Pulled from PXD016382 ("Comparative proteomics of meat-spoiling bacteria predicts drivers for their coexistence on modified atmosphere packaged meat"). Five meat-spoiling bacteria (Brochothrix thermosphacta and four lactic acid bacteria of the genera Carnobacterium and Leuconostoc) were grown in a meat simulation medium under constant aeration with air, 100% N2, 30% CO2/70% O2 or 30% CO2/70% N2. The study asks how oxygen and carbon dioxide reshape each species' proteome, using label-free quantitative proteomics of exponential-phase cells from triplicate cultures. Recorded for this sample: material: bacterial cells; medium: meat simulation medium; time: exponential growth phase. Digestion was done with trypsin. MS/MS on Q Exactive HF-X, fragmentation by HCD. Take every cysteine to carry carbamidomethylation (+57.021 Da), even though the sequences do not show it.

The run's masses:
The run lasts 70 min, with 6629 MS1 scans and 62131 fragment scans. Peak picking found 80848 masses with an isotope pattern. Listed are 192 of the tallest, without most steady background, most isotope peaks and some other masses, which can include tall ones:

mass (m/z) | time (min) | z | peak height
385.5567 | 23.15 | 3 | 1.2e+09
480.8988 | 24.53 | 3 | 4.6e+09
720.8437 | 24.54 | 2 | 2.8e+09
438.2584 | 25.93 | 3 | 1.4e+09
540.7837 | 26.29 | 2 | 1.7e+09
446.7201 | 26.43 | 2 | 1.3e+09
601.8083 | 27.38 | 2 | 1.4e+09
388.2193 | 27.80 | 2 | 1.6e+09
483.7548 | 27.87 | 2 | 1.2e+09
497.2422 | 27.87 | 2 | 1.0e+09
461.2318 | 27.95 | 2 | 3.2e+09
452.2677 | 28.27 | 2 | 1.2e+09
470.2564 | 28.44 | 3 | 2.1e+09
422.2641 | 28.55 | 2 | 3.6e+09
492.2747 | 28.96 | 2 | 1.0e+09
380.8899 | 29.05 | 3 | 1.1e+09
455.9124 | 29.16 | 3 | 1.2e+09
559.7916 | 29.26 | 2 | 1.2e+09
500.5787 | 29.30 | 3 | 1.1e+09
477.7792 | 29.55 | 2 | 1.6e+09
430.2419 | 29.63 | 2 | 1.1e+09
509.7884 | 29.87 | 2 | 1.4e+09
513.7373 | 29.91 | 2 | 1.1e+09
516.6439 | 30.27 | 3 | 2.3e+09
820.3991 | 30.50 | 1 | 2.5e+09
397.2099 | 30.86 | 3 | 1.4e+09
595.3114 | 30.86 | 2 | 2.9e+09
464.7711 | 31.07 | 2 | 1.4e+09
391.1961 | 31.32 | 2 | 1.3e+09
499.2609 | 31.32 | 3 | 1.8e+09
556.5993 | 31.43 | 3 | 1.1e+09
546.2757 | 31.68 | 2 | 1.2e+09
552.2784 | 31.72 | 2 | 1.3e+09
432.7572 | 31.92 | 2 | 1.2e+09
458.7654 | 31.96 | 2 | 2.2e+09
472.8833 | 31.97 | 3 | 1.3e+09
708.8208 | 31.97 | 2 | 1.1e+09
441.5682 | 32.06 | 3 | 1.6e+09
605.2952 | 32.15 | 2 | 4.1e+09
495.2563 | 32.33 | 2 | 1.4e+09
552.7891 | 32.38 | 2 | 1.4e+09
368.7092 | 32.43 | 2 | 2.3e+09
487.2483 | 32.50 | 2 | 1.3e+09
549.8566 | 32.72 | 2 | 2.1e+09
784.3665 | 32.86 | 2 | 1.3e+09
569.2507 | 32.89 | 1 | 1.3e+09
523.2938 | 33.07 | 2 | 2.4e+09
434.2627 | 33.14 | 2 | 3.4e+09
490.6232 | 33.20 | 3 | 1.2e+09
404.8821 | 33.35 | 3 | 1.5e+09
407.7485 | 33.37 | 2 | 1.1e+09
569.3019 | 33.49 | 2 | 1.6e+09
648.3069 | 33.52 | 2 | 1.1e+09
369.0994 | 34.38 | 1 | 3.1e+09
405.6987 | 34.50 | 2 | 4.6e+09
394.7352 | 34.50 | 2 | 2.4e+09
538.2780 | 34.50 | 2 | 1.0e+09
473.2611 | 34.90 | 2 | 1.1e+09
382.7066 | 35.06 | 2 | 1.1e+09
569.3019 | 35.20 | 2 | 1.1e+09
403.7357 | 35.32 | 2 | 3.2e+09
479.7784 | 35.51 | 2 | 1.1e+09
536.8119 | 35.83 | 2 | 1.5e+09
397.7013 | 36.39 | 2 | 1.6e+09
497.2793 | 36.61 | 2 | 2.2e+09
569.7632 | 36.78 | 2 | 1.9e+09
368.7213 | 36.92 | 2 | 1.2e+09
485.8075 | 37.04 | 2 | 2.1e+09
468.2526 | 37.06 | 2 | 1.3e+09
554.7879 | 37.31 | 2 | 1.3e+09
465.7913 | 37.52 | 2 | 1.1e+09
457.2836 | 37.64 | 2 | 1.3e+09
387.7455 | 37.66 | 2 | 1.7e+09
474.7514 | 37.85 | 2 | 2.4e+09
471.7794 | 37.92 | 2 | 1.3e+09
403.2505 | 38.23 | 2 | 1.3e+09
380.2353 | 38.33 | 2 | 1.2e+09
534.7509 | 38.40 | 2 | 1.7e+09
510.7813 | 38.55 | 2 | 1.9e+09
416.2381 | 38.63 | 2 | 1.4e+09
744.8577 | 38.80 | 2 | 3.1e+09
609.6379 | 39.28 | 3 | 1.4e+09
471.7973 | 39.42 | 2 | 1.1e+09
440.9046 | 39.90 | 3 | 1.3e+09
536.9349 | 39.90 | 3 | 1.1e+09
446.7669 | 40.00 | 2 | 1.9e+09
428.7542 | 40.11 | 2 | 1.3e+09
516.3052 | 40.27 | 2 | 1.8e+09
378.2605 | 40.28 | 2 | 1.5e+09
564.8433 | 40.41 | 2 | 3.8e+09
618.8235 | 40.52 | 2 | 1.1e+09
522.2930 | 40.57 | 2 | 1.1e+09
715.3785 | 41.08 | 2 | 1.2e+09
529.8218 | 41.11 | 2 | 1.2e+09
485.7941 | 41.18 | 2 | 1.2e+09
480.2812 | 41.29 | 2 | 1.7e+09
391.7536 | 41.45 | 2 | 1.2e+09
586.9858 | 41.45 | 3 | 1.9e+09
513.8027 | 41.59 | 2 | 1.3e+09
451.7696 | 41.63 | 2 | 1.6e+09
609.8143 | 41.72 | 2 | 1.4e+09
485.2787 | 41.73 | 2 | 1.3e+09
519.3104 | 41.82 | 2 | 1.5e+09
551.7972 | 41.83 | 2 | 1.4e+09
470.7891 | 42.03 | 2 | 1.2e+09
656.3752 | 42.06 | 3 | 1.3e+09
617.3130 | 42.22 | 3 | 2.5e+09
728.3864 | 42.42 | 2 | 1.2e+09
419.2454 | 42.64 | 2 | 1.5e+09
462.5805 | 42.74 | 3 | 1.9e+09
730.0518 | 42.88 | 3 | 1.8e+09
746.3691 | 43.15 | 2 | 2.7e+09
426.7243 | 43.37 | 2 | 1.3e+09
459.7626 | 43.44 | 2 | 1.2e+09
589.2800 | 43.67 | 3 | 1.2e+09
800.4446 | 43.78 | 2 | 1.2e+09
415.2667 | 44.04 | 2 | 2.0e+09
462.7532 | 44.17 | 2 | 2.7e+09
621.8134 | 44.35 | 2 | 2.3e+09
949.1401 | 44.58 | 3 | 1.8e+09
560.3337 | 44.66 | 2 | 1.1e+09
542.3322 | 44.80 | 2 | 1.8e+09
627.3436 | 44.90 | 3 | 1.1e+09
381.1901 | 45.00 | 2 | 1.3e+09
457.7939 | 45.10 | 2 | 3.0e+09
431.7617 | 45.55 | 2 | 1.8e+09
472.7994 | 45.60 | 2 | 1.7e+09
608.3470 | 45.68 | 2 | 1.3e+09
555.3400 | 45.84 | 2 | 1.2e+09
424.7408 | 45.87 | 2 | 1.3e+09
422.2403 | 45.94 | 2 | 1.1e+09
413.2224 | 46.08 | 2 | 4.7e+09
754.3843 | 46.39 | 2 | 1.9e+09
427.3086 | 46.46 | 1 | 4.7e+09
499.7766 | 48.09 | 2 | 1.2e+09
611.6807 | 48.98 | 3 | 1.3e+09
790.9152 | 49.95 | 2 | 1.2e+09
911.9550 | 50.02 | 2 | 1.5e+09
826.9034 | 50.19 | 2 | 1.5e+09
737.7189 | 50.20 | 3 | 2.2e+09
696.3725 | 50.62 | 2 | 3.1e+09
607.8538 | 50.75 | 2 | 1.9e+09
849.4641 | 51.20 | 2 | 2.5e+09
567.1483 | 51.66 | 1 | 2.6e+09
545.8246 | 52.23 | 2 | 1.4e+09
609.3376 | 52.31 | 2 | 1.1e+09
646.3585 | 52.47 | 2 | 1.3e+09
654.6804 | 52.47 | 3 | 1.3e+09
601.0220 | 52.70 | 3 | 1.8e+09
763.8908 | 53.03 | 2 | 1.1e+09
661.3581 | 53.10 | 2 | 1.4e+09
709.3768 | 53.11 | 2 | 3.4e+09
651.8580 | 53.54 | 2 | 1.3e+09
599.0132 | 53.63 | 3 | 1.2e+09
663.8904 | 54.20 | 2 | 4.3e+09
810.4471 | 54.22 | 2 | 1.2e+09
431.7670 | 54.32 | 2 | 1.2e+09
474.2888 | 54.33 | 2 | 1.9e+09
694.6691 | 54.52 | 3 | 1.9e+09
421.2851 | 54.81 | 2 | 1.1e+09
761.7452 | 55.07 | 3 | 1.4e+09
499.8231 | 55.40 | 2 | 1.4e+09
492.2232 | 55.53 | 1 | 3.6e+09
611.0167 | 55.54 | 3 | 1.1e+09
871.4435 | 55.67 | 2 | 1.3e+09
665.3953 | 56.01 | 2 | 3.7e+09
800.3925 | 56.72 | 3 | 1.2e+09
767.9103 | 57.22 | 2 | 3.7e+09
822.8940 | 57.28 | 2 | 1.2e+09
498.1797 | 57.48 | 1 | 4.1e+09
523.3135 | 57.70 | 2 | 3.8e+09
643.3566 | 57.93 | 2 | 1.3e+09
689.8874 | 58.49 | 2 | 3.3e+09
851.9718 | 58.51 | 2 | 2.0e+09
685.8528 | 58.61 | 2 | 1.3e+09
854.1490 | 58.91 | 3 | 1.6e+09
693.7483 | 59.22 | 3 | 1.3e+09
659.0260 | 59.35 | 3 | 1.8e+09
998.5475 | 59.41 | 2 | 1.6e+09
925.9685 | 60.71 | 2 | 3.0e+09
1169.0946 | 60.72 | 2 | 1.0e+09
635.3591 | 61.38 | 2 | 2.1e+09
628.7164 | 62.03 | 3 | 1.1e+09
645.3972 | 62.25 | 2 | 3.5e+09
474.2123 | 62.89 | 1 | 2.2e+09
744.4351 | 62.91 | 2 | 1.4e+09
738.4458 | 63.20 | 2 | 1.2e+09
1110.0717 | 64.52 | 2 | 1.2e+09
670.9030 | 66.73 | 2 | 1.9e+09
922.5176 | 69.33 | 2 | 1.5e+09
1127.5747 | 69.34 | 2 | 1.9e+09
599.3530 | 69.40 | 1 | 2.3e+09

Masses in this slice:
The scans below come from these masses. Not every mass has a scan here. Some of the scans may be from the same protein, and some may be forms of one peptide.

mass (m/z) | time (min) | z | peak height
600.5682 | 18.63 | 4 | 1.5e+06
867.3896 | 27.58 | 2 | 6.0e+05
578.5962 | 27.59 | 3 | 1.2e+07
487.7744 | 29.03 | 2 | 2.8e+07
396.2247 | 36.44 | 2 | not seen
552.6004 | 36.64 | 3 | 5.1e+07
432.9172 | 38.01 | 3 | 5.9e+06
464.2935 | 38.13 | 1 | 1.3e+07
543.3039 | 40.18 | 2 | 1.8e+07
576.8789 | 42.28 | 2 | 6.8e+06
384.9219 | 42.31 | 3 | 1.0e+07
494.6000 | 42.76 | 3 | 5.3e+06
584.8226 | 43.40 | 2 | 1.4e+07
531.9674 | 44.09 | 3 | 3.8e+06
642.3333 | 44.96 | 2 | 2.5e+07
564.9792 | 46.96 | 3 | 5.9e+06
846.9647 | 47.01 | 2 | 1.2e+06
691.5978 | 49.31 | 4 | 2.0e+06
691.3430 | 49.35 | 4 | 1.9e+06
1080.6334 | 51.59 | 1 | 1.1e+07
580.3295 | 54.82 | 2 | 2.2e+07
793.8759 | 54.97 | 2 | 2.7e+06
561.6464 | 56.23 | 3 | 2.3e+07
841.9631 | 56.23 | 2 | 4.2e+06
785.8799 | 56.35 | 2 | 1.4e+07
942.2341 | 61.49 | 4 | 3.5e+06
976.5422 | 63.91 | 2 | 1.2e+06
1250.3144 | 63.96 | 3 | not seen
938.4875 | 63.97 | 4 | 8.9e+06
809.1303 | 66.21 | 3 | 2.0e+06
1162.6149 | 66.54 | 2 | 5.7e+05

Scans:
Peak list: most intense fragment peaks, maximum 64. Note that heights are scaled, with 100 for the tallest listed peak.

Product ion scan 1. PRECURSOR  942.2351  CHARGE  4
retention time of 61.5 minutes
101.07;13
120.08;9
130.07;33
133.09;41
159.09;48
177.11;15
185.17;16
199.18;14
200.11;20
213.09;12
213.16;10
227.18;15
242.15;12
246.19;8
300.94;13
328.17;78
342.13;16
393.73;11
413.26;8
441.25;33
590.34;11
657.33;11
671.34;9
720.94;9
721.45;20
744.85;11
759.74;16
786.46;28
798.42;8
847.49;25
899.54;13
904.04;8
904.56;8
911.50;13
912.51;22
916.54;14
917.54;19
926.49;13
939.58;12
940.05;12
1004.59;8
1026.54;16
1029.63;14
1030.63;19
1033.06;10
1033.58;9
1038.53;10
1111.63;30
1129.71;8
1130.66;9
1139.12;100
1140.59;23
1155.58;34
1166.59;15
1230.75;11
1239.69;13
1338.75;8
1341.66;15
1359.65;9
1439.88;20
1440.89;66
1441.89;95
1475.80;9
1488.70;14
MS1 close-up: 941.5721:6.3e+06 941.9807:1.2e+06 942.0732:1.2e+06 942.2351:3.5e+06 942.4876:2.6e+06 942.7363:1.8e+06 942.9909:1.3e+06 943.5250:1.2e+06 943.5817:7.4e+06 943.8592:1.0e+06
Peak identities:
590.34 y6
786.46 y8 +PV
393.73 y8++
899.54 y9 +L
1111.63 y11 +PD
1239.69 y12 +Q
1338.75 y13 +V
1475.80 y14 +H
1033.06 y19++
1139.12 y21++ +PD
759.74 y21+++
213.16 b2 +LV
798.42 b7
911.50 b8 +L
1026.54 b9 +D
1155.58 b10 +E
1341.66 b11 +W
671.34 b11++
1488.70 b12 +M(+15.99)
744.85 b12++
185.17 a2
342.13 int PDE
101.07 imm Q
159.09 imm W
912.51 b8 isotope
Proposed sequence: LVYDHGLLDEWM(+15.99)PDEIYALHVQPDLPVGTIGSR isolated at M+1 (90%)
Protein: N-acetyldiaminopimelate deacetylase (RAK27_06825, A0AAW9JS69)

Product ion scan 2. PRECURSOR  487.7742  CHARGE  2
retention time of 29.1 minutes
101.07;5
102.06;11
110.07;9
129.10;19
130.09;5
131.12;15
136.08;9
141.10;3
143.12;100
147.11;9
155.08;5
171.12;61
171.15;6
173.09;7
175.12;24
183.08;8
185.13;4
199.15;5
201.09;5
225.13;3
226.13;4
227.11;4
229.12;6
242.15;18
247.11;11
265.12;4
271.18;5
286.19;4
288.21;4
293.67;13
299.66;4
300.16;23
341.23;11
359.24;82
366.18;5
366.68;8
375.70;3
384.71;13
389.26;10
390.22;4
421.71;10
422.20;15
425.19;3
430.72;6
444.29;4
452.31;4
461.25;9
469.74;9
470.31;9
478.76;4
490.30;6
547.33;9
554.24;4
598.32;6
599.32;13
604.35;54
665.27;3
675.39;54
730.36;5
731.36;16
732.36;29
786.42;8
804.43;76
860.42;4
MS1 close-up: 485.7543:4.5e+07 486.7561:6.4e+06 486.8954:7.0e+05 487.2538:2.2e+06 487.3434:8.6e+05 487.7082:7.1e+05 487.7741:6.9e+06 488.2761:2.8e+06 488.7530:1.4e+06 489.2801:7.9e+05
Peak identities:
175.12 y1 +R
288.21 y2 +I
389.26 y3 +T
490.30 y4 +T
547.33 y5 +G
604.35 y6 +G
675.39 y7 +A
804.43 y8 +E
171.12 b2 +AV
300.16 b3 +E
271.18 y2-NH3
293.67 y6-H2O++
786.42 y8-H2O
143.12 a2
173.09 int EA-CO
183.08 int EA-H2O
201.09 int EA
229.12 int VE
102.06 imm E
Proposed sequence: AVEAGGTTIR (99%)
Protein: Formamidopyrimidine-DNA glycosylase (mutM, A0AAW9K5T7)

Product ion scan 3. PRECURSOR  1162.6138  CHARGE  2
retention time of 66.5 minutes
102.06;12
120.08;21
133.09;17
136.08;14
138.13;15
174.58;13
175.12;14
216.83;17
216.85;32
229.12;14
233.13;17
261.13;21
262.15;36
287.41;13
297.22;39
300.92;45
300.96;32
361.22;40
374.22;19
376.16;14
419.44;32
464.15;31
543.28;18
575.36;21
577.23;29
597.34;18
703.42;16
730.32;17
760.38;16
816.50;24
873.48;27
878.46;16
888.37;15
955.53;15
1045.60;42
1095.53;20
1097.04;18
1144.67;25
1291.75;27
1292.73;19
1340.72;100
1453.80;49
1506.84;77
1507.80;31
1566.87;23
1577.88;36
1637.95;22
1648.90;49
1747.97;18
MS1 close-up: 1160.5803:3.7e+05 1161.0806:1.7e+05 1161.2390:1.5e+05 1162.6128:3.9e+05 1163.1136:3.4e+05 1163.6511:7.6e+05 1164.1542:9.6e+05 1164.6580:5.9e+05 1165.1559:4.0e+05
Peak identities:
175.12 y1 +R
262.15 y2 +S
361.22 y3 +V
575.36 y5 +TI
703.42 y6 +Q
816.50 y7 +L
1045.60 y9 +TQ
1144.67 y10 +V
1291.75 y11 +F
1506.84 y13 +SQ
1577.88 y14 +A
1648.90 y15 +A
1747.97 y16 +V
464.15 b4
577.23 b5 +I
730.32 b7-NH3
888.37 b9-NH3
233.13 int M(+15.99)I-CO
261.13 int M(+15.99)I
376.16 int DM(+15.99)I
120.08 imm F
Proposed sequence: SNDM(+15.99)IVAASQFVTQLQTIVSR (99%)
Protein: N-acetyldiaminopimelate deacetylase (RAK27_06825, A0AAW9JS69)

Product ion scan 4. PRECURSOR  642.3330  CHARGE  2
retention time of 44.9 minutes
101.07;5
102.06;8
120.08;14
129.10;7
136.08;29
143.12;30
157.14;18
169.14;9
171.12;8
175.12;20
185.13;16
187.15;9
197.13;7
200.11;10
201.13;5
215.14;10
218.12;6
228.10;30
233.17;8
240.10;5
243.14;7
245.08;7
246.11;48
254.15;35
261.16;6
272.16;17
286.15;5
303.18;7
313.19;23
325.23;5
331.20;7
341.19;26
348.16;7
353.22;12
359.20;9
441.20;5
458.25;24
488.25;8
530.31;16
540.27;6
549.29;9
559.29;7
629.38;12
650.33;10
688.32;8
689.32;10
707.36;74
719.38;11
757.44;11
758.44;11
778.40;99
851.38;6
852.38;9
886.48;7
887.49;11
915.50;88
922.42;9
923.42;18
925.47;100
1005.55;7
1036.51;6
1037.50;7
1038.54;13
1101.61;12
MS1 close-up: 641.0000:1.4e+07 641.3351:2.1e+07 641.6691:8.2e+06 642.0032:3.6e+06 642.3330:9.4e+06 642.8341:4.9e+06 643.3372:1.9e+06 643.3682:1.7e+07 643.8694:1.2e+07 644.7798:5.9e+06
Peak identities:
175.12 y1 +R
549.29 y4 +CTI
650.33 y5 +T
707.36 y6 +G
778.40 y7 +A
925.47 y8 +F
1038.54 y9 +L
246.11 b3 +SGT
359.20 b4 +L
228.10 b3-H2O
341.19 b4-H2O
488.25 b5-H2O
559.29 b6-H2O
218.12 a3
331.20 a4
187.15 int TL-CO
197.13 int TL-H2O
215.14 int TL
233.17 int LF-CO
254.15 int GTL-H2O
261.16 int LF
272.16 int GTL
120.08 imm F
Proposed sequence: SGTLFAGTCTIR (99%)
Protein: N-acetyldiaminopimelate deacetylase (RAK27_06825, A0AAW9JS69)

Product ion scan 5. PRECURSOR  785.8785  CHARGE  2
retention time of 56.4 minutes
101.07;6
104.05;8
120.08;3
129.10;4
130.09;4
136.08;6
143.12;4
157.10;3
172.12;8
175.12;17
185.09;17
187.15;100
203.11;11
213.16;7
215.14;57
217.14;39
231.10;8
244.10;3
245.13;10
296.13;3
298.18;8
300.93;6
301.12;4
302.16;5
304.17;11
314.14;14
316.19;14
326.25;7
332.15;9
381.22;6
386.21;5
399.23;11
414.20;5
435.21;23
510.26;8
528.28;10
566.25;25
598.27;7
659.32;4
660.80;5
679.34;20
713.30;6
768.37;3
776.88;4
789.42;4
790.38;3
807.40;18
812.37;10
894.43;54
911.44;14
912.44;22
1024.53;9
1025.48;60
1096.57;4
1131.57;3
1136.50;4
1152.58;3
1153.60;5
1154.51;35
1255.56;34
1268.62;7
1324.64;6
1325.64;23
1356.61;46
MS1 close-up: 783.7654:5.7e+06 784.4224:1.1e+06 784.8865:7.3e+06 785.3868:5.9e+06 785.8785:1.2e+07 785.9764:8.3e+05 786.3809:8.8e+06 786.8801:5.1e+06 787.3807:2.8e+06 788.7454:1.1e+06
Peak identities:
175.12 y1 +R
304.17 y2 +E
435.21 y3 +M
566.25 y4 +M
679.34 y5 +L
807.40 y6 +Q
894.43 y7 +S
1025.48 y8 +M
1154.51 y9 +E
1255.56 y10 +T
1356.61 y11 +T
215.14 b2 +TL
316.19 b3 +T
1136.50 y9-H2O
298.18 b3-H2O
399.23 b4-H2O
659.32 b6-H2O
187.15 a2
776.88 parent-H2O++
185.09 int TT-H2O
203.11 int TT
217.14 int LM-CO
231.10 int TE
245.13 int LM
314.14 int TTE-H2O
332.15 int TTE
101.07 imm Q
104.05 imm M
Proposed sequence: TLTTEMSQLMMER (99%)
Protein: N-acetyldiaminopimelate deacetylase (RAK27_06825, A0AAW9JS69)

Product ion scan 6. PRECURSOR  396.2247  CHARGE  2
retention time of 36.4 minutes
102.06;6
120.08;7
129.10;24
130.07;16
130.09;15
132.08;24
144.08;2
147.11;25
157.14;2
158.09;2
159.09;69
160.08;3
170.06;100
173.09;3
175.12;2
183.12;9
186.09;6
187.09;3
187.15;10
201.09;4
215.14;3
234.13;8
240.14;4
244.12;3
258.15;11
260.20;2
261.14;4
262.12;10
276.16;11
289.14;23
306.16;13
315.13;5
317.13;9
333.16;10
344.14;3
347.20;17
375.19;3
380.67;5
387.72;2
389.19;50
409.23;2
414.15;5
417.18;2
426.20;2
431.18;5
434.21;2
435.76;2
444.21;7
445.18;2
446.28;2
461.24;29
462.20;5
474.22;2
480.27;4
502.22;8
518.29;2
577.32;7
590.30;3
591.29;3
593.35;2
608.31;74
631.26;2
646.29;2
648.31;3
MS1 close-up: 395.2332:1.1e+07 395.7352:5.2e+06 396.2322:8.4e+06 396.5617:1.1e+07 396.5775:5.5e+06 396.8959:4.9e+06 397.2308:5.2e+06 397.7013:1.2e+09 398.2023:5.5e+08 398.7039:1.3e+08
Peak identities: none made
Proposed sequence: unidentified

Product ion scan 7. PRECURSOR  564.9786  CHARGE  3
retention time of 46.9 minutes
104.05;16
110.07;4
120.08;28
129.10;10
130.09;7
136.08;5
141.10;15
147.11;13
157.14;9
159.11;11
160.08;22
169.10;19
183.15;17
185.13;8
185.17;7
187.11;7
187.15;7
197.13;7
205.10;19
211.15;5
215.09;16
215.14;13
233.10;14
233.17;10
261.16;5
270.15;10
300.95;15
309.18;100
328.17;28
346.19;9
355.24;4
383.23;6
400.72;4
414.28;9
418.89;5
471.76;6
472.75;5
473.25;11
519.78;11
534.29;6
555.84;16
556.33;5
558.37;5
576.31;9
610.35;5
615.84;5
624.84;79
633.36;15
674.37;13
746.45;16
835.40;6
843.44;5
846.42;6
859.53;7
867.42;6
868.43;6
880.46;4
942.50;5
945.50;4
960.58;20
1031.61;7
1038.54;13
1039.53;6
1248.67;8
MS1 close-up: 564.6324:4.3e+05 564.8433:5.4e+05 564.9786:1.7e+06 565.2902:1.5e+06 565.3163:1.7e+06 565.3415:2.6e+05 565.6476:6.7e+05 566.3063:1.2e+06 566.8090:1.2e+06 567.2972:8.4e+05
Peak identities:
147.11 y1 +K
159.11 y3++ +GI
414.28 y4 +P
880.46 y8
1038.54 y10 +GT
519.78 y10++
576.31 y11++ +I
1248.67 y12 +P
624.84 y12++
674.37 y13++ +V
233.10 b2 +MT
346.19 b3 +L
942.50 b9
129.10 y1-H2O
130.09 y1-NH3
615.84 y12-H2O++
215.09 b2-H2O
328.17 b3-H2O
205.10 a2
104.05 imm M
110.07 imm H
Proposed sequence: MTLVPIGTEHEAPGIK (99%)
Protein: Formamidopyrimidine-DNA glycosylase (mutM, A0AAW9K5T7)

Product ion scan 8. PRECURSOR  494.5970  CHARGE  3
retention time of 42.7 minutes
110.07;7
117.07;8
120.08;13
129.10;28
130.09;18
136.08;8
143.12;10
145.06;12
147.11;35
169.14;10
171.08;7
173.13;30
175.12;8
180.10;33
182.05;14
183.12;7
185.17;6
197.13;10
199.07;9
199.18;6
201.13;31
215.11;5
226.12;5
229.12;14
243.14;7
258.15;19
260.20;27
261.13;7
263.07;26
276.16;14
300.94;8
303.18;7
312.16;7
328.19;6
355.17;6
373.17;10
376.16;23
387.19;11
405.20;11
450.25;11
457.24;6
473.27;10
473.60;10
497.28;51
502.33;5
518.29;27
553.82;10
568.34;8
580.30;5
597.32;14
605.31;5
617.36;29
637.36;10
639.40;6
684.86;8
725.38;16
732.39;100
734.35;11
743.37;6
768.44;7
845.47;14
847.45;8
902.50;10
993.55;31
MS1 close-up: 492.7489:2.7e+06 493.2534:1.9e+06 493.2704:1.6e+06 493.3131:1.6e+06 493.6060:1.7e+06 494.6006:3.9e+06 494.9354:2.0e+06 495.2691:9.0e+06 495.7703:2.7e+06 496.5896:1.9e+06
Peak identities:
147.11 y1 +K
260.20 y2 +I
502.33 y4 +LE
639.40 y5 +H
768.44 y6 +E
993.55 y8 +PQ
497.28 y8++
553.82 y9++ +L
684.86 y11++ +M(+15.99)D
261.13 b2 +IM(+15.99)
376.16 b3 +D
129.10 y1-H2O
130.09 y1-NH3
197.13 b2-CH4SO
312.16 b3-CH4SO
473.27 parent-CH4SO+++
355.17 int PQE
605.31 int PQEHL
734.35 int PQEHLE
110.07 imm H
473.60 parent-CH4SO+++ isotope
Proposed sequence: IM(+15.99)DLPQEHLEIK (90%)
Protein: N-acetyldiaminopimelate deacetylase (RAK27_06825, A0AAW9JS69)
Looks chimeric with: SGIDVLEEK (2+, m/z 495.27): b2 145.06, b3 258.15, y2 276.16, b4 373.17, y3 405.20, y4 518.29, y5 617.36, y6 732.39, y7 845.47, y8 902.50

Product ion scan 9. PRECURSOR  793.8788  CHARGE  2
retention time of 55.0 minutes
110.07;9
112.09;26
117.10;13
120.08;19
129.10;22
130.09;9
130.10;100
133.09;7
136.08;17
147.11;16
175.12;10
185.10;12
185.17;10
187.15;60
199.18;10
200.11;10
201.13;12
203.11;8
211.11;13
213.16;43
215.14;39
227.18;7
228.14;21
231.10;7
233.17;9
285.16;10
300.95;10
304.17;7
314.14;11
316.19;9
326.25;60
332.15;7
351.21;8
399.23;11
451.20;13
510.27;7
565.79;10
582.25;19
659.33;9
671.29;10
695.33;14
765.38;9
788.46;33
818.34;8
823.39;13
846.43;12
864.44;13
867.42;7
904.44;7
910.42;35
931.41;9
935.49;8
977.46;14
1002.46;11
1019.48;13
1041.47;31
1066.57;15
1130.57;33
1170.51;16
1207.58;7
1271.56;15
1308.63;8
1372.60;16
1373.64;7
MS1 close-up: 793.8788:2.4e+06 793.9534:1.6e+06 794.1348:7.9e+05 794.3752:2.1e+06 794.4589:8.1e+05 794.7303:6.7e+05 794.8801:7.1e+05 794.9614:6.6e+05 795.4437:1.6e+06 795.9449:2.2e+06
Relative to scan 5, the neutral mass is about 16.00 Da heavier. The peaks in common include scan 5's b2, b3, y1 and y2. Moved by the same mass: scan 5's y3 to 451.20, y4 to 582.25, y5 to 695.33, y6 to 823.39, y7 to 910.42.
Peak identities:
175.12 y1 +R
304.17 y2 +E
451.20 y3 +M(+15.99)
582.25 y4 +M
695.33 y5 +L
823.39 y6 +Q
910.42 y7 +S
1041.47 y8 +M
1170.51 y9 +E
1271.56 y10 +T
1372.60 y11 +T
215.14 b2 +TL
316.19 b3 +T
846.43 y7-CH4SO
977.46 y8-CH4SO
399.23 b4-H2O
187.15 a2
112.09 imm R-NH3
Proposed sequence: TLTTEMSQLMM(+15.99)ER (95%)
Protein: N-acetyldiaminopimelate deacetylase (RAK27_06825, A0AAW9JS69)

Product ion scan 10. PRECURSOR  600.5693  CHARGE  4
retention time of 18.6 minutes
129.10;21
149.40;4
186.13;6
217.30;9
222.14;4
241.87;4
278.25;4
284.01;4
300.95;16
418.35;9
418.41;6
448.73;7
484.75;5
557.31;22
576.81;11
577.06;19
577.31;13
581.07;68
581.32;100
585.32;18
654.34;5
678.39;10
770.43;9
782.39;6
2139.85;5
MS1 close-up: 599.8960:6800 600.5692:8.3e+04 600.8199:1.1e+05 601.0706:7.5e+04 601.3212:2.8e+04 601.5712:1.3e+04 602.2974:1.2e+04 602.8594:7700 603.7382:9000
Peak identities: none made
Proposed sequence: not identified

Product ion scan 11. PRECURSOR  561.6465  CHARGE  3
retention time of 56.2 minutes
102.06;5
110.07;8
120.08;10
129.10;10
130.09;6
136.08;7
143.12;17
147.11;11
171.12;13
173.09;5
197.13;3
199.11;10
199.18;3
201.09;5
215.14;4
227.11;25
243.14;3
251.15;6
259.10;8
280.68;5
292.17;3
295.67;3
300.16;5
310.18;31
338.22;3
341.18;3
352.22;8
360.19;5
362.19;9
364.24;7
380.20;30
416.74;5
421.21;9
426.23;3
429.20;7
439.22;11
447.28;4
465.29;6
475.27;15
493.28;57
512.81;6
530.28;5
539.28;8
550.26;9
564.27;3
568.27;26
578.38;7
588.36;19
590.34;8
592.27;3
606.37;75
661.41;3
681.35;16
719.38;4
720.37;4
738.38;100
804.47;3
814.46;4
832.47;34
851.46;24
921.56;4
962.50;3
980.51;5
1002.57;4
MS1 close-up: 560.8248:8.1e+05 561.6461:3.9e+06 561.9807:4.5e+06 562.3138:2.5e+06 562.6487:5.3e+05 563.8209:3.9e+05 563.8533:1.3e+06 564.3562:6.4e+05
Peak identities:
147.11 y1 +K
310.18 y2 +Y
439.22 y3 +E
568.27 y4 +E
681.35 y5 +L
341.18 y5++
738.38 y6 +G
851.46 y7 +I
426.23 y7++
980.51 y8 +E
539.28 y9++ +P
243.14 b2 +EL
380.20 b3 +H
493.28 b4 +L
606.37 b5 +I
352.22 b6++ +P
832.47 b7 +E
416.74 b7++
1002.57 b9 +IG
129.10 y1-H2O
130.09 y1-NH3
292.17 y2-H2O
421.21 y3-H2O
550.26 y4-H2O
962.50 y8-H2O
530.28 y9-H2O++
362.19 b3-H2O
475.27 b4-H2O
588.36 b5-H2O
814.46 b7-H2O
102.06 a1
215.14 a2
465.29 a4
578.38 a5
804.47 a7
143.12 int IG-CO
171.12 int IG
199.11 int PE-CO
227.11 int PE
251.15 int LH
259.10 int EE
300.16 int EIG
364.24 int LHL
429.20 int GLEE
110.07 imm H
136.08 imm Y
Proposed sequence: ELHLIPEIGLEEYK (99%)
Protein: N-acetyldiaminopimelate deacetylase (RAK27_06825, A0AAW9JS69)

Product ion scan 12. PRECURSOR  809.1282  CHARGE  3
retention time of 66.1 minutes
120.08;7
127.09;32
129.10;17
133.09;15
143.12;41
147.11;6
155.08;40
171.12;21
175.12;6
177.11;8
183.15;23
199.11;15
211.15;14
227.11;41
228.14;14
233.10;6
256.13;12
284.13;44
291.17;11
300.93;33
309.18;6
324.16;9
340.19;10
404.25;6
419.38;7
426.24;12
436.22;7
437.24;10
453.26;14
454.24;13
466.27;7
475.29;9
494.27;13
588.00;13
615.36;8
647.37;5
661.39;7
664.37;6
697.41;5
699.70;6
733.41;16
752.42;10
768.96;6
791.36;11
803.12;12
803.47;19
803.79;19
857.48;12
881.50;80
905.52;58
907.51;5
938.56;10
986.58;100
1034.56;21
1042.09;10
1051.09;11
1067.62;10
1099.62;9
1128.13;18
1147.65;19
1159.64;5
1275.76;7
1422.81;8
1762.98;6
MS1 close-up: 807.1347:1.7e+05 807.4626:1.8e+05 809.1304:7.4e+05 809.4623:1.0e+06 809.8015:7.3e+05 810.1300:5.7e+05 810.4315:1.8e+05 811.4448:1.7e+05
Peak identities:
147.11 y1 +K
291.17 y3 +GS
404.25 y4 +L
475.29 y5 +A
661.39 y7 +SV
905.52 y9 +PF
453.26 y9++
1034.56 y10 +E
1147.65 y11 +L
1275.76 y12 +K
1422.81 y13 +F
881.50 y16++ +PEL
986.58 y18++ +PI
1051.09 y19++ +E
1099.62 y20++ +P
1128.13 y21++ +G
171.12 b2 +GL
228.14 b3 +G
454.24 b5 +PE
664.37 b7 +PI
129.10 y1-H2O
1042.09 y19-H2O++
436.22 b5-H2O
752.42 b14-NH3++
143.12 a2
426.24 a5
803.12 parent-H2O+++
127.09 int GP-CO
155.08 int GP
183.15 int PI-CO
199.11 int PE-CO
211.15 int PI
227.11 int PE
284.13 int GPE
324.16 int PEP
340.19 int EPI
437.24 int PEPI
615.36 int PELFK
120.08 imm F
Proposed sequence: GLGPEPIPELFKLEPFSVALGSK (99%)
Protein: Formamidopyrimidine-DNA glycosylase (mutM, A0AAW9K5T7)

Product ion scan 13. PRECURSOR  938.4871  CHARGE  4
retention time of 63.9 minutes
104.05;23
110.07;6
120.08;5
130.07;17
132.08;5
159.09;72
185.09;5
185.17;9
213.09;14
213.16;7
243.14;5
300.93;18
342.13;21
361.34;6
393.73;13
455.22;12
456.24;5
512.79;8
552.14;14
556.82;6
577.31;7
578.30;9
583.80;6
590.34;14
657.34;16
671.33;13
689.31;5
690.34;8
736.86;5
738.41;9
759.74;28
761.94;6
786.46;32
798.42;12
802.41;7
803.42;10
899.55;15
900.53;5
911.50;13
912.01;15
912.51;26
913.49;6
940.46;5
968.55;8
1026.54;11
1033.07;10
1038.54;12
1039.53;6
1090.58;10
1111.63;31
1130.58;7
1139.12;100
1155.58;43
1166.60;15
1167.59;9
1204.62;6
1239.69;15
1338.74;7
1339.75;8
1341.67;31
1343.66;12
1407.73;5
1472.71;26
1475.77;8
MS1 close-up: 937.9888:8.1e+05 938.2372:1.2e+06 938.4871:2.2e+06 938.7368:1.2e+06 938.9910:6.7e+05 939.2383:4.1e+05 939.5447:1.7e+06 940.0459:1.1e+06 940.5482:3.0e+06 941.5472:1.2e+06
Peak identities:
590.34 y6
786.46 y8 +PV
393.73 y8++
899.55 y9 +L
1111.63 y11 +PD
1239.69 y12 +Q
1338.74 y13 +V
738.41 y14++ +H
912.01 y17++ +YAL
968.55 y18++ +I
1033.07 y19++ +E
1090.58 y20++ +D
1139.12 y21++ +P
759.74 y21+++
1204.62 y22++ +M
803.42 y22+++
213.16 b2 +LV
798.42 b7
911.50 b8 +L
1026.54 b9 +D
1155.58 b10 +E
578.30 b10++
1341.67 b11 +W
671.33 b11++
1472.71 b12 +M
736.86 b12++
1130.58 y21-NH3++
185.17 a2
185.09 int PD-CO
213.09 int PD
243.14 int EI
342.13 int PDE
455.22 int PDEI
104.05 imm M
110.07 imm H
159.09 imm W
912.51 y17++ isotope
1339.75 y13 isotope
Proposed sequence: LVYDHGLLDEWMPDEIYALHVQPDLPVGTIGSR isolated at M+2 (99%)
Protein: N-acetyldiaminopimelate deacetylase (RAK27_06825, A0AAW9JS69)

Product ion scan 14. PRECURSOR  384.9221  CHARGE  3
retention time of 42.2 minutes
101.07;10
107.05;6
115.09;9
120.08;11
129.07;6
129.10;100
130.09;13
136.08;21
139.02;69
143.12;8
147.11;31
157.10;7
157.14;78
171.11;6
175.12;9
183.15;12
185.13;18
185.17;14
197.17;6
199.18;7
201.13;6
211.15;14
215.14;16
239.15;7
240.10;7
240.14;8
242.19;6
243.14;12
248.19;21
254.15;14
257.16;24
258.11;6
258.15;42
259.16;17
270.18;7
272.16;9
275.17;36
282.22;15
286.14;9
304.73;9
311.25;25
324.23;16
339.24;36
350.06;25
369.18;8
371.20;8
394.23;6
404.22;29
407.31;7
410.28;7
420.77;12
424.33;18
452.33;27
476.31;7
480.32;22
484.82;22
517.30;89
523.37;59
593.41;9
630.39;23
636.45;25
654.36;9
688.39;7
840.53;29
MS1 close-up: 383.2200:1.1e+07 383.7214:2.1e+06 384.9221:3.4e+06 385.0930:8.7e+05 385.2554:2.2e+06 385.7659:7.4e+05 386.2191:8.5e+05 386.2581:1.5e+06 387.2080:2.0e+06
Peak identities:
147.11 y1 +K
275.17 y2 +Q
404.22 y3 +E
517.30 y4 +L
259.16 y4++
630.39 y5 +L
840.53 y7 +PL
420.77 y7++
484.82 y8++ +K
185.13 b2 +AI
410.28 b4 +KP
523.37 b5 +L
636.45 b6 +L
129.10 y1-H2O
130.09 y1-NH3
257.16 y2-H2O
258.15 y2-NH3
476.31 y8-NH3++
157.14 a2
183.15 int PL-CO
211.15 int PL
215.14 int LE-CO
240.10 int EQ-H2O
242.19 int IK
243.14 int LE
258.11 int EQ
324.23 int PLL
339.24 int IKP
371.20 int LEQ
452.33 int IKPL
101.07 imm Q
Proposed sequence: AIKPLLLEQK (99%)
Protein: Formamidopyrimidine-DNA glycosylase (mutM, A0AAW9K5T7)

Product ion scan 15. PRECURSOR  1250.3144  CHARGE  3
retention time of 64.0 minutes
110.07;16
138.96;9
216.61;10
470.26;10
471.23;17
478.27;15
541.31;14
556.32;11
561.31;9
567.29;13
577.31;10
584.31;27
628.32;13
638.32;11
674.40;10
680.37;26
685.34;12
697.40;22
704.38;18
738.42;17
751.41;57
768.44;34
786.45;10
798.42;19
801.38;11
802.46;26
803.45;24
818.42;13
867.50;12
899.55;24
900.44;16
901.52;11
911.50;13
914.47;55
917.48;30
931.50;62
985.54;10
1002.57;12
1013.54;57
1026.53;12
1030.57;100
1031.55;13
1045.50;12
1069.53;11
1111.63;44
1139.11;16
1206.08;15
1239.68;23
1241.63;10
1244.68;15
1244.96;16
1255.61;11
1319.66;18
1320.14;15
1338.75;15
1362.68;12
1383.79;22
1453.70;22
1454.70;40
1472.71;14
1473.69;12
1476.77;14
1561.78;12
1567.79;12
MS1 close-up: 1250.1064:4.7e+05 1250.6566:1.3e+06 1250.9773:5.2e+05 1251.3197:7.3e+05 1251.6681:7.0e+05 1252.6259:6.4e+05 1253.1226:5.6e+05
Peak identities:
786.45 y8
899.55 y9 +L
1111.63 y11 +PD
556.32 y11++
1239.68 y12 +Q
1338.75 y13 +V
738.42 y14++ +H
1139.11 y21++
628.32 b5
685.34 b6 +G
798.42 b7 +L
911.50 b8 +L
1026.53 b9 +D
1472.71 b12 +EWM
1045.50 b17++
1206.08 b20++ +ALH
1255.61 b21++ +V
1319.66 b22++ +Q
768.44 y8-H2O
1454.70 b12-H2O
1473.69 b25-NH3++
110.07 imm H
Proposed sequence: LVYDHGLLDEWMPDEIYALHVQPDLPVGTIGSR (90%)
Protein: N-acetyldiaminopimelate deacetylase (RAK27_06825, A0AAW9JS69)

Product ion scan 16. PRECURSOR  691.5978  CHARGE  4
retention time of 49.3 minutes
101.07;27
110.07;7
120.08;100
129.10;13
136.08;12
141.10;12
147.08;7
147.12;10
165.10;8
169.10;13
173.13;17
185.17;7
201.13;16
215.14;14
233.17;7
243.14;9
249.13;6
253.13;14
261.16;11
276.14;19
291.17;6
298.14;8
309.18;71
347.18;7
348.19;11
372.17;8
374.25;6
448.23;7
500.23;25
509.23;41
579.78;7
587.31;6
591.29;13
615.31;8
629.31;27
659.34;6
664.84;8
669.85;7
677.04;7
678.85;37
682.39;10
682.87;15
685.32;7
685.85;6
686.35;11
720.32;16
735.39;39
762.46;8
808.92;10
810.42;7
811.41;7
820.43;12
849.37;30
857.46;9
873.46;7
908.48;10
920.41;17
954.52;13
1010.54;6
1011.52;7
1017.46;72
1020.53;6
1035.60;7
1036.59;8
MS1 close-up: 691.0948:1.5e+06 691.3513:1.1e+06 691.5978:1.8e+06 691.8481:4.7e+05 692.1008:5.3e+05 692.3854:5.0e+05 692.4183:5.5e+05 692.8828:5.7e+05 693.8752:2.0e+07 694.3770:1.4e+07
Peak identities:
147.12 y1 +K
261.16 y3 +GG
348.19 y4 +S
591.29 y6 +NE
720.32 y7 +E
849.37 y8 +E
920.41 y9 +A
1017.46 y10 +P
509.23 y10++
372.17 b3 +FSH
500.23 b4 +Q
579.78 b10++
629.31 b11++ +V
678.85 b12++ +V
735.39 b13++ +L
808.92 b14++ +F
129.10 y1-H2O
141.10 int PA-CO
169.10 int PA
276.14 int FQ
298.14 int PAE
101.07 imm Q
110.07 imm H
120.08 imm F
Proposed sequence: FSHQPGKDNFVVLFQPAEENESGGK isolated at M+2 (98%)
Protein: N-acetyldiaminopimelate deacetylase (RAK27_06825, A0AAW9JS69)

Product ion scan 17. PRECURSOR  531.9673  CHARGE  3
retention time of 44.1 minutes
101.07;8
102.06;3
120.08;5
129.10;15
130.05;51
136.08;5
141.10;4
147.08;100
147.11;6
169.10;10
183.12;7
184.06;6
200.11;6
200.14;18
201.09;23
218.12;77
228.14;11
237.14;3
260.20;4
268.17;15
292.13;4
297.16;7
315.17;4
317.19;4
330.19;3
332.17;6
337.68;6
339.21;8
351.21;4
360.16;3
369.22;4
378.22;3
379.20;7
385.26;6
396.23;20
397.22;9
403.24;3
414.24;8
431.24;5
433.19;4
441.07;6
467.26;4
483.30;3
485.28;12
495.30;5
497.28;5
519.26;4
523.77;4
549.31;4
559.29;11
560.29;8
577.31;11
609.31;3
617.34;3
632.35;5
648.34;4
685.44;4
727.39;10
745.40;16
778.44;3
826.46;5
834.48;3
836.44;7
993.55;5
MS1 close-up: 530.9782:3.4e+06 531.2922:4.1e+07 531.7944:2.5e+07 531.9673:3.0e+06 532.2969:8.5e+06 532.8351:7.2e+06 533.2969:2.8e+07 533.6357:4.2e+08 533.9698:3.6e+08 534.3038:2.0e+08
Relative to scan 8, this peptide measures about 112.11 Da heavier. Recurring here: scan 8's y1, y2, y8 and y8++.
Peak identities:
147.11 y1 +K
260.20 y2 +I
993.55 y8
497.28 y8++
826.46 b7
129.10 y1-H2O
101.07 imm Q
102.06 imm E
Proposed sequence: KIMDLPQEHLEIK (90%)
Protein: N-acetyldiaminopimelate deacetylase (RAK27_06825, A0AAW9JS69)
Looks chimeric with: QVSVYPAVAQ (2+, m/z 531.29): y1 147.08, y2 218.12, b2 228.14, b3 315.17, y3 317.19, b4 414.24, y5 485.28, b5 577.31, y6 648.34, b7 745.40

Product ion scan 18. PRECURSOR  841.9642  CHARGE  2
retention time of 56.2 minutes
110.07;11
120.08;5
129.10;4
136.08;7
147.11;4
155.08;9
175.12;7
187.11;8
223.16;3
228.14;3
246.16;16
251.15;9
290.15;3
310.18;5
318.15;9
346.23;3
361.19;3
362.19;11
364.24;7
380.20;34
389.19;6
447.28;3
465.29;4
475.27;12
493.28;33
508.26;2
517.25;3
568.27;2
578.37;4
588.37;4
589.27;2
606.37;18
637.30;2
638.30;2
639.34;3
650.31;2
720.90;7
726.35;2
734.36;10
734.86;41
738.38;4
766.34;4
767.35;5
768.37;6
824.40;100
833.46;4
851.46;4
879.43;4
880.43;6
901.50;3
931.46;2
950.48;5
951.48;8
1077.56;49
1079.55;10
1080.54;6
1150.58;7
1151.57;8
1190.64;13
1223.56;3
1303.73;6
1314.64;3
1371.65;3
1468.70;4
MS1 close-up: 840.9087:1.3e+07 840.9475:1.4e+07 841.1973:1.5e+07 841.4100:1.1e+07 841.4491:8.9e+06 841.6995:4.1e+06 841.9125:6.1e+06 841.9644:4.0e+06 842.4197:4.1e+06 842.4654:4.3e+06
Same neutral mass as scan 11, in a different charge state and at about the same time. The peaks in common include that scan's b3, b4, b5, y1, y2, y4, y6 and y7.
Peak identities:
147.11 y1 +K
310.18 y2 +Y
568.27 y4 +EE
738.38 y6 +GL
851.46 y7 +I
1077.56 y9 +PE
1190.64 y10 +I
1303.73 y11 +L
720.90 y12++ +H
380.20 b3 +ELH
493.28 b4 +L
606.37 b5 +I
129.10 y1-H2O
362.19 b3-H2O
475.27 b4-H2O
465.29 a4
578.37 a5
364.24 int LHL
110.07 imm H
136.08 imm Y
Proposed sequence: ELHLIPEIGLEEYK (99%)
Protein: N-acetyldiaminopimelate deacetylase (RAK27_06825, A0AAW9JS69)
Looks chimeric with: DVPGYAQAIEEFDAR (2+, m/z 840.91): y1 175.12, y2 246.16, y3 361.19, y4 508.26, y5 637.30, y6 766.34, y7 879.43

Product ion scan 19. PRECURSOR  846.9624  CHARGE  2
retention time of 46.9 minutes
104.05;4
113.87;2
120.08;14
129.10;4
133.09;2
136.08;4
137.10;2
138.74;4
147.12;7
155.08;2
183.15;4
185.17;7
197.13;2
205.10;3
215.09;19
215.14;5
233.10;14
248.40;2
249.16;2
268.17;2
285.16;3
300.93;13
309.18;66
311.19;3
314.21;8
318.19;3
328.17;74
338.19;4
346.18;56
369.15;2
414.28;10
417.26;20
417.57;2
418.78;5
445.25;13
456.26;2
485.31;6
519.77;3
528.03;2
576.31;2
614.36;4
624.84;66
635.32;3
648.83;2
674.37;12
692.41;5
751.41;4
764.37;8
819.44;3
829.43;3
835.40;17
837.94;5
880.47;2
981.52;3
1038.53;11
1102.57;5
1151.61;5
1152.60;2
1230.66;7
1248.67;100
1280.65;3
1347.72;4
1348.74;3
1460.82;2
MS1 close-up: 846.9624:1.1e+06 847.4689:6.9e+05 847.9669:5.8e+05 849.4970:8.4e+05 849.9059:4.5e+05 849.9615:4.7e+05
The same neutral mass as scan 7, in a different charge state and at about the same time. Shared peaks include that scan's y4, y8, y10, y10++, y11++, y12, y12++ and y13++.
Peak identities:
147.12 y1 +K
414.28 y4 +PGI
485.31 y5 +A
614.36 y6 +E
751.41 y7 +H
880.47 y8 +E
981.52 y9 +T
1038.53 y10 +G
519.77 y10++
1151.61 y11 +I
576.31 y11++
1248.67 y12 +P
624.84 y12++
674.37 y13++ +V
1460.82 y14 +L
233.10 b2 +MT
346.18 b3 +L
445.25 b4 +V
129.10 y1-H2O
1230.66 y12-H2O
215.09 b2-H2O
328.17 b3-H2O
205.10 a2
318.19 a3
417.26 a4
155.08 int PG
197.13 int VP
215.14 int TL
314.21 int TLV
635.32 int PIGTEH
104.05 imm M
Proposed sequence: MTLVPIGTEHEAPGIK (99%)
Protein: Formamidopyrimidine-DNA glycosylase (mutM, A0AAW9K5T7)

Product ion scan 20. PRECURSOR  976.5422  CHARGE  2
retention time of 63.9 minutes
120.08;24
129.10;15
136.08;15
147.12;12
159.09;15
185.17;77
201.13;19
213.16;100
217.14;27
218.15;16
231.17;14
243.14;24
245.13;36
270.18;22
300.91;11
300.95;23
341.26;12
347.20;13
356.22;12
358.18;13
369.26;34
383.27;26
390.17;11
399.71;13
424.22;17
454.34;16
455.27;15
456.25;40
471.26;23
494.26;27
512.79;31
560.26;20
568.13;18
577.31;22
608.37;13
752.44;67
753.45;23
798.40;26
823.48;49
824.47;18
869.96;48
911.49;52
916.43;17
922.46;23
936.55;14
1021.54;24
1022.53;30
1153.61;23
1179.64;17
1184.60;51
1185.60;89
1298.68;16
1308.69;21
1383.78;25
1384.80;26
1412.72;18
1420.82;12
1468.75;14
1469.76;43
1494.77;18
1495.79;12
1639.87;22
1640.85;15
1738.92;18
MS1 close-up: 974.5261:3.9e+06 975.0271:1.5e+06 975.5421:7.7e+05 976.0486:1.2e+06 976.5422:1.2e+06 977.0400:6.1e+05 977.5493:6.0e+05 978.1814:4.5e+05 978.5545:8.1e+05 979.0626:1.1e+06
Peak identities:
147.12 y1 +K
218.15 y2 +A
347.20 y3 +E
494.26 y4 +F
922.46 y8
1021.54 y9 +V
1184.60 y10 +Y
1468.75 y13 +GNI
213.16 b2 +IV
129.10 y1-H2O
201.13 y2-NH3
185.17 a2
120.08 imm F
136.08 imm Y
Proposed sequence: IVTGLGNIYVDEALFEAK (90%)
Protein: a variant or close relative of Formamidopyrimidine-DNA glycosylase (mutM, A0AAW9K5T7)

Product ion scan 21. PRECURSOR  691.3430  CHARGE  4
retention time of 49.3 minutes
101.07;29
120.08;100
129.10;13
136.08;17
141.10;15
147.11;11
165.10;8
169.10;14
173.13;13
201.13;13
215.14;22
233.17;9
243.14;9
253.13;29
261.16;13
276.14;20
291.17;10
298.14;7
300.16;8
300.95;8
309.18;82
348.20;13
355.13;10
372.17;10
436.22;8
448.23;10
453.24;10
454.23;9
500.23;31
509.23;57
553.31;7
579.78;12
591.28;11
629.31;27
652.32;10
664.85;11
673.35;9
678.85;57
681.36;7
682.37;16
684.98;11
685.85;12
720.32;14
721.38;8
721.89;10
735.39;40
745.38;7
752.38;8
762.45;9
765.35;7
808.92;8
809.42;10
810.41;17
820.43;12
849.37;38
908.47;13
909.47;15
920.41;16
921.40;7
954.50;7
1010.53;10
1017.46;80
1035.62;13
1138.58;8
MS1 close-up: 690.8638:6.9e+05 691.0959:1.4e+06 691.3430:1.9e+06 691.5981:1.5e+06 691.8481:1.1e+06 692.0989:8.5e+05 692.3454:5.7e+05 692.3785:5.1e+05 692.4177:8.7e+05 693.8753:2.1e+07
Peak identities:
147.11 y1 +K
261.16 y3 +GG
348.20 y4 +S
591.28 y6 +NE
720.32 y7 +E
849.37 y8 +E
920.41 y9 +A
1017.46 y10 +P
509.23 y10++
372.17 b3 +FSH
500.23 b4 +Q
579.78 b10++
629.31 b11++ +V
678.85 b12++ +V
735.39 b13++ +L
808.92 b14++ +F
129.10 y1-H2O
141.10 int PA-CO
169.10 int PA
276.14 int FQ
298.14 int PAE
101.07 imm Q
120.08 imm F
809.42 b14++ isotope
Proposed sequence: FSHQPGKDNFVVLFQPAEENESGGK isolated at M+1 (70%); else FSHQPGKDNFVVLFQ(+0.98)PAEENESGGK (30%)
Protein: N-acetyldiaminopimelate deacetylase (RAK27_06825, A0AAW9JS69)

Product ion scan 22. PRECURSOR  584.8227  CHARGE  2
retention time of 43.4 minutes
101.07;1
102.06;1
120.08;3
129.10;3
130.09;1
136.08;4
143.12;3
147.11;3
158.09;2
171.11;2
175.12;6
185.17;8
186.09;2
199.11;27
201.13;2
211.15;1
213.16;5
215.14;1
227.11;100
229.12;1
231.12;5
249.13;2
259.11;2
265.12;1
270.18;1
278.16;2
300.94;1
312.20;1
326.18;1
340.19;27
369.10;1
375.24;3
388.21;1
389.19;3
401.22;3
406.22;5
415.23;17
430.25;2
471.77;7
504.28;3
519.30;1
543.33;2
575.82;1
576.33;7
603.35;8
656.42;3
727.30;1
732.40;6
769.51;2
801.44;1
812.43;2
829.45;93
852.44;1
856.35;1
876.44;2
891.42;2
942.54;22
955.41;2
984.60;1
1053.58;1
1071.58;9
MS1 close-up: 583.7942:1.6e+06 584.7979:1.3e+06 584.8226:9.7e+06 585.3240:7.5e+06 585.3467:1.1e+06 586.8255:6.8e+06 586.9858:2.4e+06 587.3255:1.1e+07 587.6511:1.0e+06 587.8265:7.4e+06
Peak identities:
175.12 y1 +R
375.24 y3 +TV
504.28 y4 +E
603.35 y5 +V
732.40 y6 +E
829.45 y7 +P
415.23 y7++
942.54 y8 +L
471.77 y8++
1071.58 y9 +E
227.11 b2 +PE
340.19 b3 +L
158.09 y1-NH3
812.43 y7-NH3
1053.58 y9-H2O
199.11 a2
312.20 a3
575.82 parent-H2O++
201.13 int TV
211.15 int LP
229.12 int EV
326.18 int PEV
102.06 imm E
Proposed sequence: PELPEVETVR (99%)
Protein: Formamidopyrimidine-DNA glycosylase (mutM, A0AAW9K5T7)
Looks chimeric with: NASQLILPASR (2+, m/z 585.35): b2 186.09, y4 430.25, y5 543.33, y6 656.42, y9 984.60

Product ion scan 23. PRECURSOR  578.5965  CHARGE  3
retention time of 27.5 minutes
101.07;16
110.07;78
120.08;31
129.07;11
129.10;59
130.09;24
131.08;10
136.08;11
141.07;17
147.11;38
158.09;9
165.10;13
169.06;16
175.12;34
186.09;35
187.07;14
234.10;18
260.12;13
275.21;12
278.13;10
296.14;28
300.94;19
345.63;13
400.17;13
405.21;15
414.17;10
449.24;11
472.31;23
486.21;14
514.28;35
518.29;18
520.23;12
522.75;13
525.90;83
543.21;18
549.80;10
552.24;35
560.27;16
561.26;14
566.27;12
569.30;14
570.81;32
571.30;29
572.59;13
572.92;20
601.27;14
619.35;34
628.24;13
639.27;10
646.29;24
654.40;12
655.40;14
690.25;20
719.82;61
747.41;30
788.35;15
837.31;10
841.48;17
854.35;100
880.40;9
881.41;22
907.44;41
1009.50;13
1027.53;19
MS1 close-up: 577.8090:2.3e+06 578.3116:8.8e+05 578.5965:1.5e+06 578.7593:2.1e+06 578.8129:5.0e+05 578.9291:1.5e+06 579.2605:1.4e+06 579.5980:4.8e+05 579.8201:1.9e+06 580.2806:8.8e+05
Peak identities:
175.12 y1 +R
405.21 y3 +TE
619.35 y5 +TL
747.41 y6 +Q
907.44 y7 +C
522.75 y8++ +H
566.27 y9++ +S
646.29 y10++ +C
719.82 y11++ +F
788.35 y12++ +H
525.90 y12+++
296.14 b3 +GTH
414.17 b7++
158.09 y1-NH3
141.07 b2-H2O
278.13 b3-H2O
131.08 a2
572.59 parent-H2O+++
572.92 parent-NH3+++
101.07 imm Q
110.07 imm H
120.08 imm F
Proposed sequence: GTHFCSHCQTLTER (99%)
Protein: Formamidopyrimidine-DNA glycosylase (mutM, A0AAW9K5T7)

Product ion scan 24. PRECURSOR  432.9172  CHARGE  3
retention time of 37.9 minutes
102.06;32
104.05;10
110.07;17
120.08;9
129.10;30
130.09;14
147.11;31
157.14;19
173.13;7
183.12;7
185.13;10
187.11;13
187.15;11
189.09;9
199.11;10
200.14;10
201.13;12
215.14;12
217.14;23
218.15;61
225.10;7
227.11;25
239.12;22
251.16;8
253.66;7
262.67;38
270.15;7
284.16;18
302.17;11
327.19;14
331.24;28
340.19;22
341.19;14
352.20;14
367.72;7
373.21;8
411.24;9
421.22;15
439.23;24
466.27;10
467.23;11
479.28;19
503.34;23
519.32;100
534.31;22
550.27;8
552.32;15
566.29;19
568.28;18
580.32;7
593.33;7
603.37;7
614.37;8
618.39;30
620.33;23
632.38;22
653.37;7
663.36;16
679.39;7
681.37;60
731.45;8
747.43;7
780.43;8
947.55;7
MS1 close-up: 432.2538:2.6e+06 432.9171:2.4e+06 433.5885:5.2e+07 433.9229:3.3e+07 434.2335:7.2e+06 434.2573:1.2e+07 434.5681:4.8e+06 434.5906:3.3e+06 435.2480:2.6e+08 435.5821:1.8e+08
Relative to scan 22, the neutral mass is about 128.10 Da heavier. The peaks in common include scan 22's b2 and b3. Moved by the same mass, divided by the ion's charge: scan 22's y3 to 503.34 (y4 here), y4 to 632.38 (y5 here), y5 to 731.45 (y6 here), y7++ to 479.28 (y8++ here).
Peak identities:
147.11 y1 +K
503.34 y4 +TVR
632.38 y5 +E
731.45 y6 +V
479.28 y8++ +PE
227.11 b2 +PE
340.19 b3 +L
566.29 b5 +PE
129.10 y1-H2O
130.09 y1-NH3
614.37 y5-H2O
199.11 a2
102.06 imm E
Proposed sequence: PELPEVETVRK (99%)
Protein: Formamidopyrimidine-DNA glycosylase (mutM, A0AAW9K5T7)
Looks chimeric with: LTHSIEVSTIAK (3+, m/z 433.59): b2 215.14, y2 218.15, y3 331.24, b3 352.20, b4 439.23, y5 519.32, b5 552.32, y6 618.39, b6 681.37, y7 747.43, b7 780.43, y9 947.55

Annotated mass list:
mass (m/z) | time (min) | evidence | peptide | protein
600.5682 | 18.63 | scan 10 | unknown | -
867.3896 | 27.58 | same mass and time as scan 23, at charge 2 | GTHFCSHCQTLTER | mutM
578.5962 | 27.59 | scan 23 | GTHFCSHCQTLTER | mutM
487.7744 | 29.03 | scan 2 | AVEAGGTTIR | mutM
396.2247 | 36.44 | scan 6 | unknown | -
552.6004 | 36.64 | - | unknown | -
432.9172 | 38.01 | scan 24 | PELPEVETVRK | mutM
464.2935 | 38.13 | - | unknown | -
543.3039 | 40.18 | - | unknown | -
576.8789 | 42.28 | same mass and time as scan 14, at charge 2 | AIKPLLLEQK | mutM
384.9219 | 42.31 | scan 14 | AIKPLLLEQK | mutM
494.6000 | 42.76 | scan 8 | IM(+15.99)DLPQEHLEIK | N-acetyldiaminopimelate deacetylase (A0AAW9JS69)
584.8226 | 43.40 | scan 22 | PELPEVETVR | mutM
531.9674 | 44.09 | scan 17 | KIMDLPQEHLEIK | N-acetyldiaminopimelate deacetylase (A0AAW9JS69)
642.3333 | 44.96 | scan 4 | SGTLFAGTCTIR | N-acetyldiaminopimelate deacetylase (A0AAW9JS69)
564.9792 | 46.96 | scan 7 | MTLVPIGTEHEAPGIK | mutM
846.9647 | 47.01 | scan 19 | MTLVPIGTEHEAPGIK | mutM
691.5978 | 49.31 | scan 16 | FSHQPGKDNFVVLFQPAEENESGGK isolated at M+2 | N-acetyldiaminopimelate deacetylase (A0AAW9JS69)
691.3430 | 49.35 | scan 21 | FSHQPGKDNFVVLFQPAEENESGGK isolated at M+1 (uncertain) | N-acetyldiaminopimelate deacetylase (A0AAW9JS69)
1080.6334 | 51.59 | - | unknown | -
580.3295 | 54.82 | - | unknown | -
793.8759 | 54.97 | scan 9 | TLTTEMSQLMM(+15.99)ER | N-acetyldiaminopimelate deacetylase (A0AAW9JS69)
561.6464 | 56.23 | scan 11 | ELHLIPEIGLEEYK | N-acetyldiaminopimelate deacetylase (A0AAW9JS69)
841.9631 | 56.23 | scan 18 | ELHLIPEIGLEEYK | N-acetyldiaminopimelate deacetylase (A0AAW9JS69)
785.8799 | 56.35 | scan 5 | TLTTEMSQLMMER | N-acetyldiaminopimelate deacetylase (A0AAW9JS69)
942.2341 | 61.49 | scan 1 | LVYDHGLLDEWM(+15.99)PDEIYALHVQPDLPVGTIGSR isolated at M+1 | N-acetyldiaminopimelate deacetylase (A0AAW9JS69)
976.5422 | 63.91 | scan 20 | IVTGLGNIYVDEALFEAK | a variant or close relative of mutM
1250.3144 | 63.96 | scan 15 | LVYDHGLLDEWMPDEIYALHVQPDLPVGTIGSR | N-acetyldiaminopimelate deacetylase (A0AAW9JS69)
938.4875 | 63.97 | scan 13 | LVYDHGLLDEWMPDEIYALHVQPDLPVGTIGSR isolated at M+2 | N-acetyldiaminopimelate deacetylase (A0AAW9JS69)
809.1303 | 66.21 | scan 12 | GLGPEPIPELFKLEPFSVALGSK | mutM
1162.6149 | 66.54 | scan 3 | SNDM(+15.99)IVAASQFVTQLQTIVSR | N-acetyldiaminopimelate deacetylase (A0AAW9JS69)

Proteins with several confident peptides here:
- Scans 1, 3, 4, 5, 8, 9, 11, 13, 15, 16, 17, 18 and 21: 8 peptides of N-acetyldiaminopimelate deacetylase (RAK27_06825, A0AAW9JS69). These scans cover residues 13-26, 34-46, 111-180, 196-216 and 252-264 of its 378 residues.
- Scans 2, 7, 12, 14, 19, 20, 22, 23 and 24: 8 peptides of Formamidopyrimidine-DNA glycosylase (mutM, A0AAW9K5T7) or of its close relatives.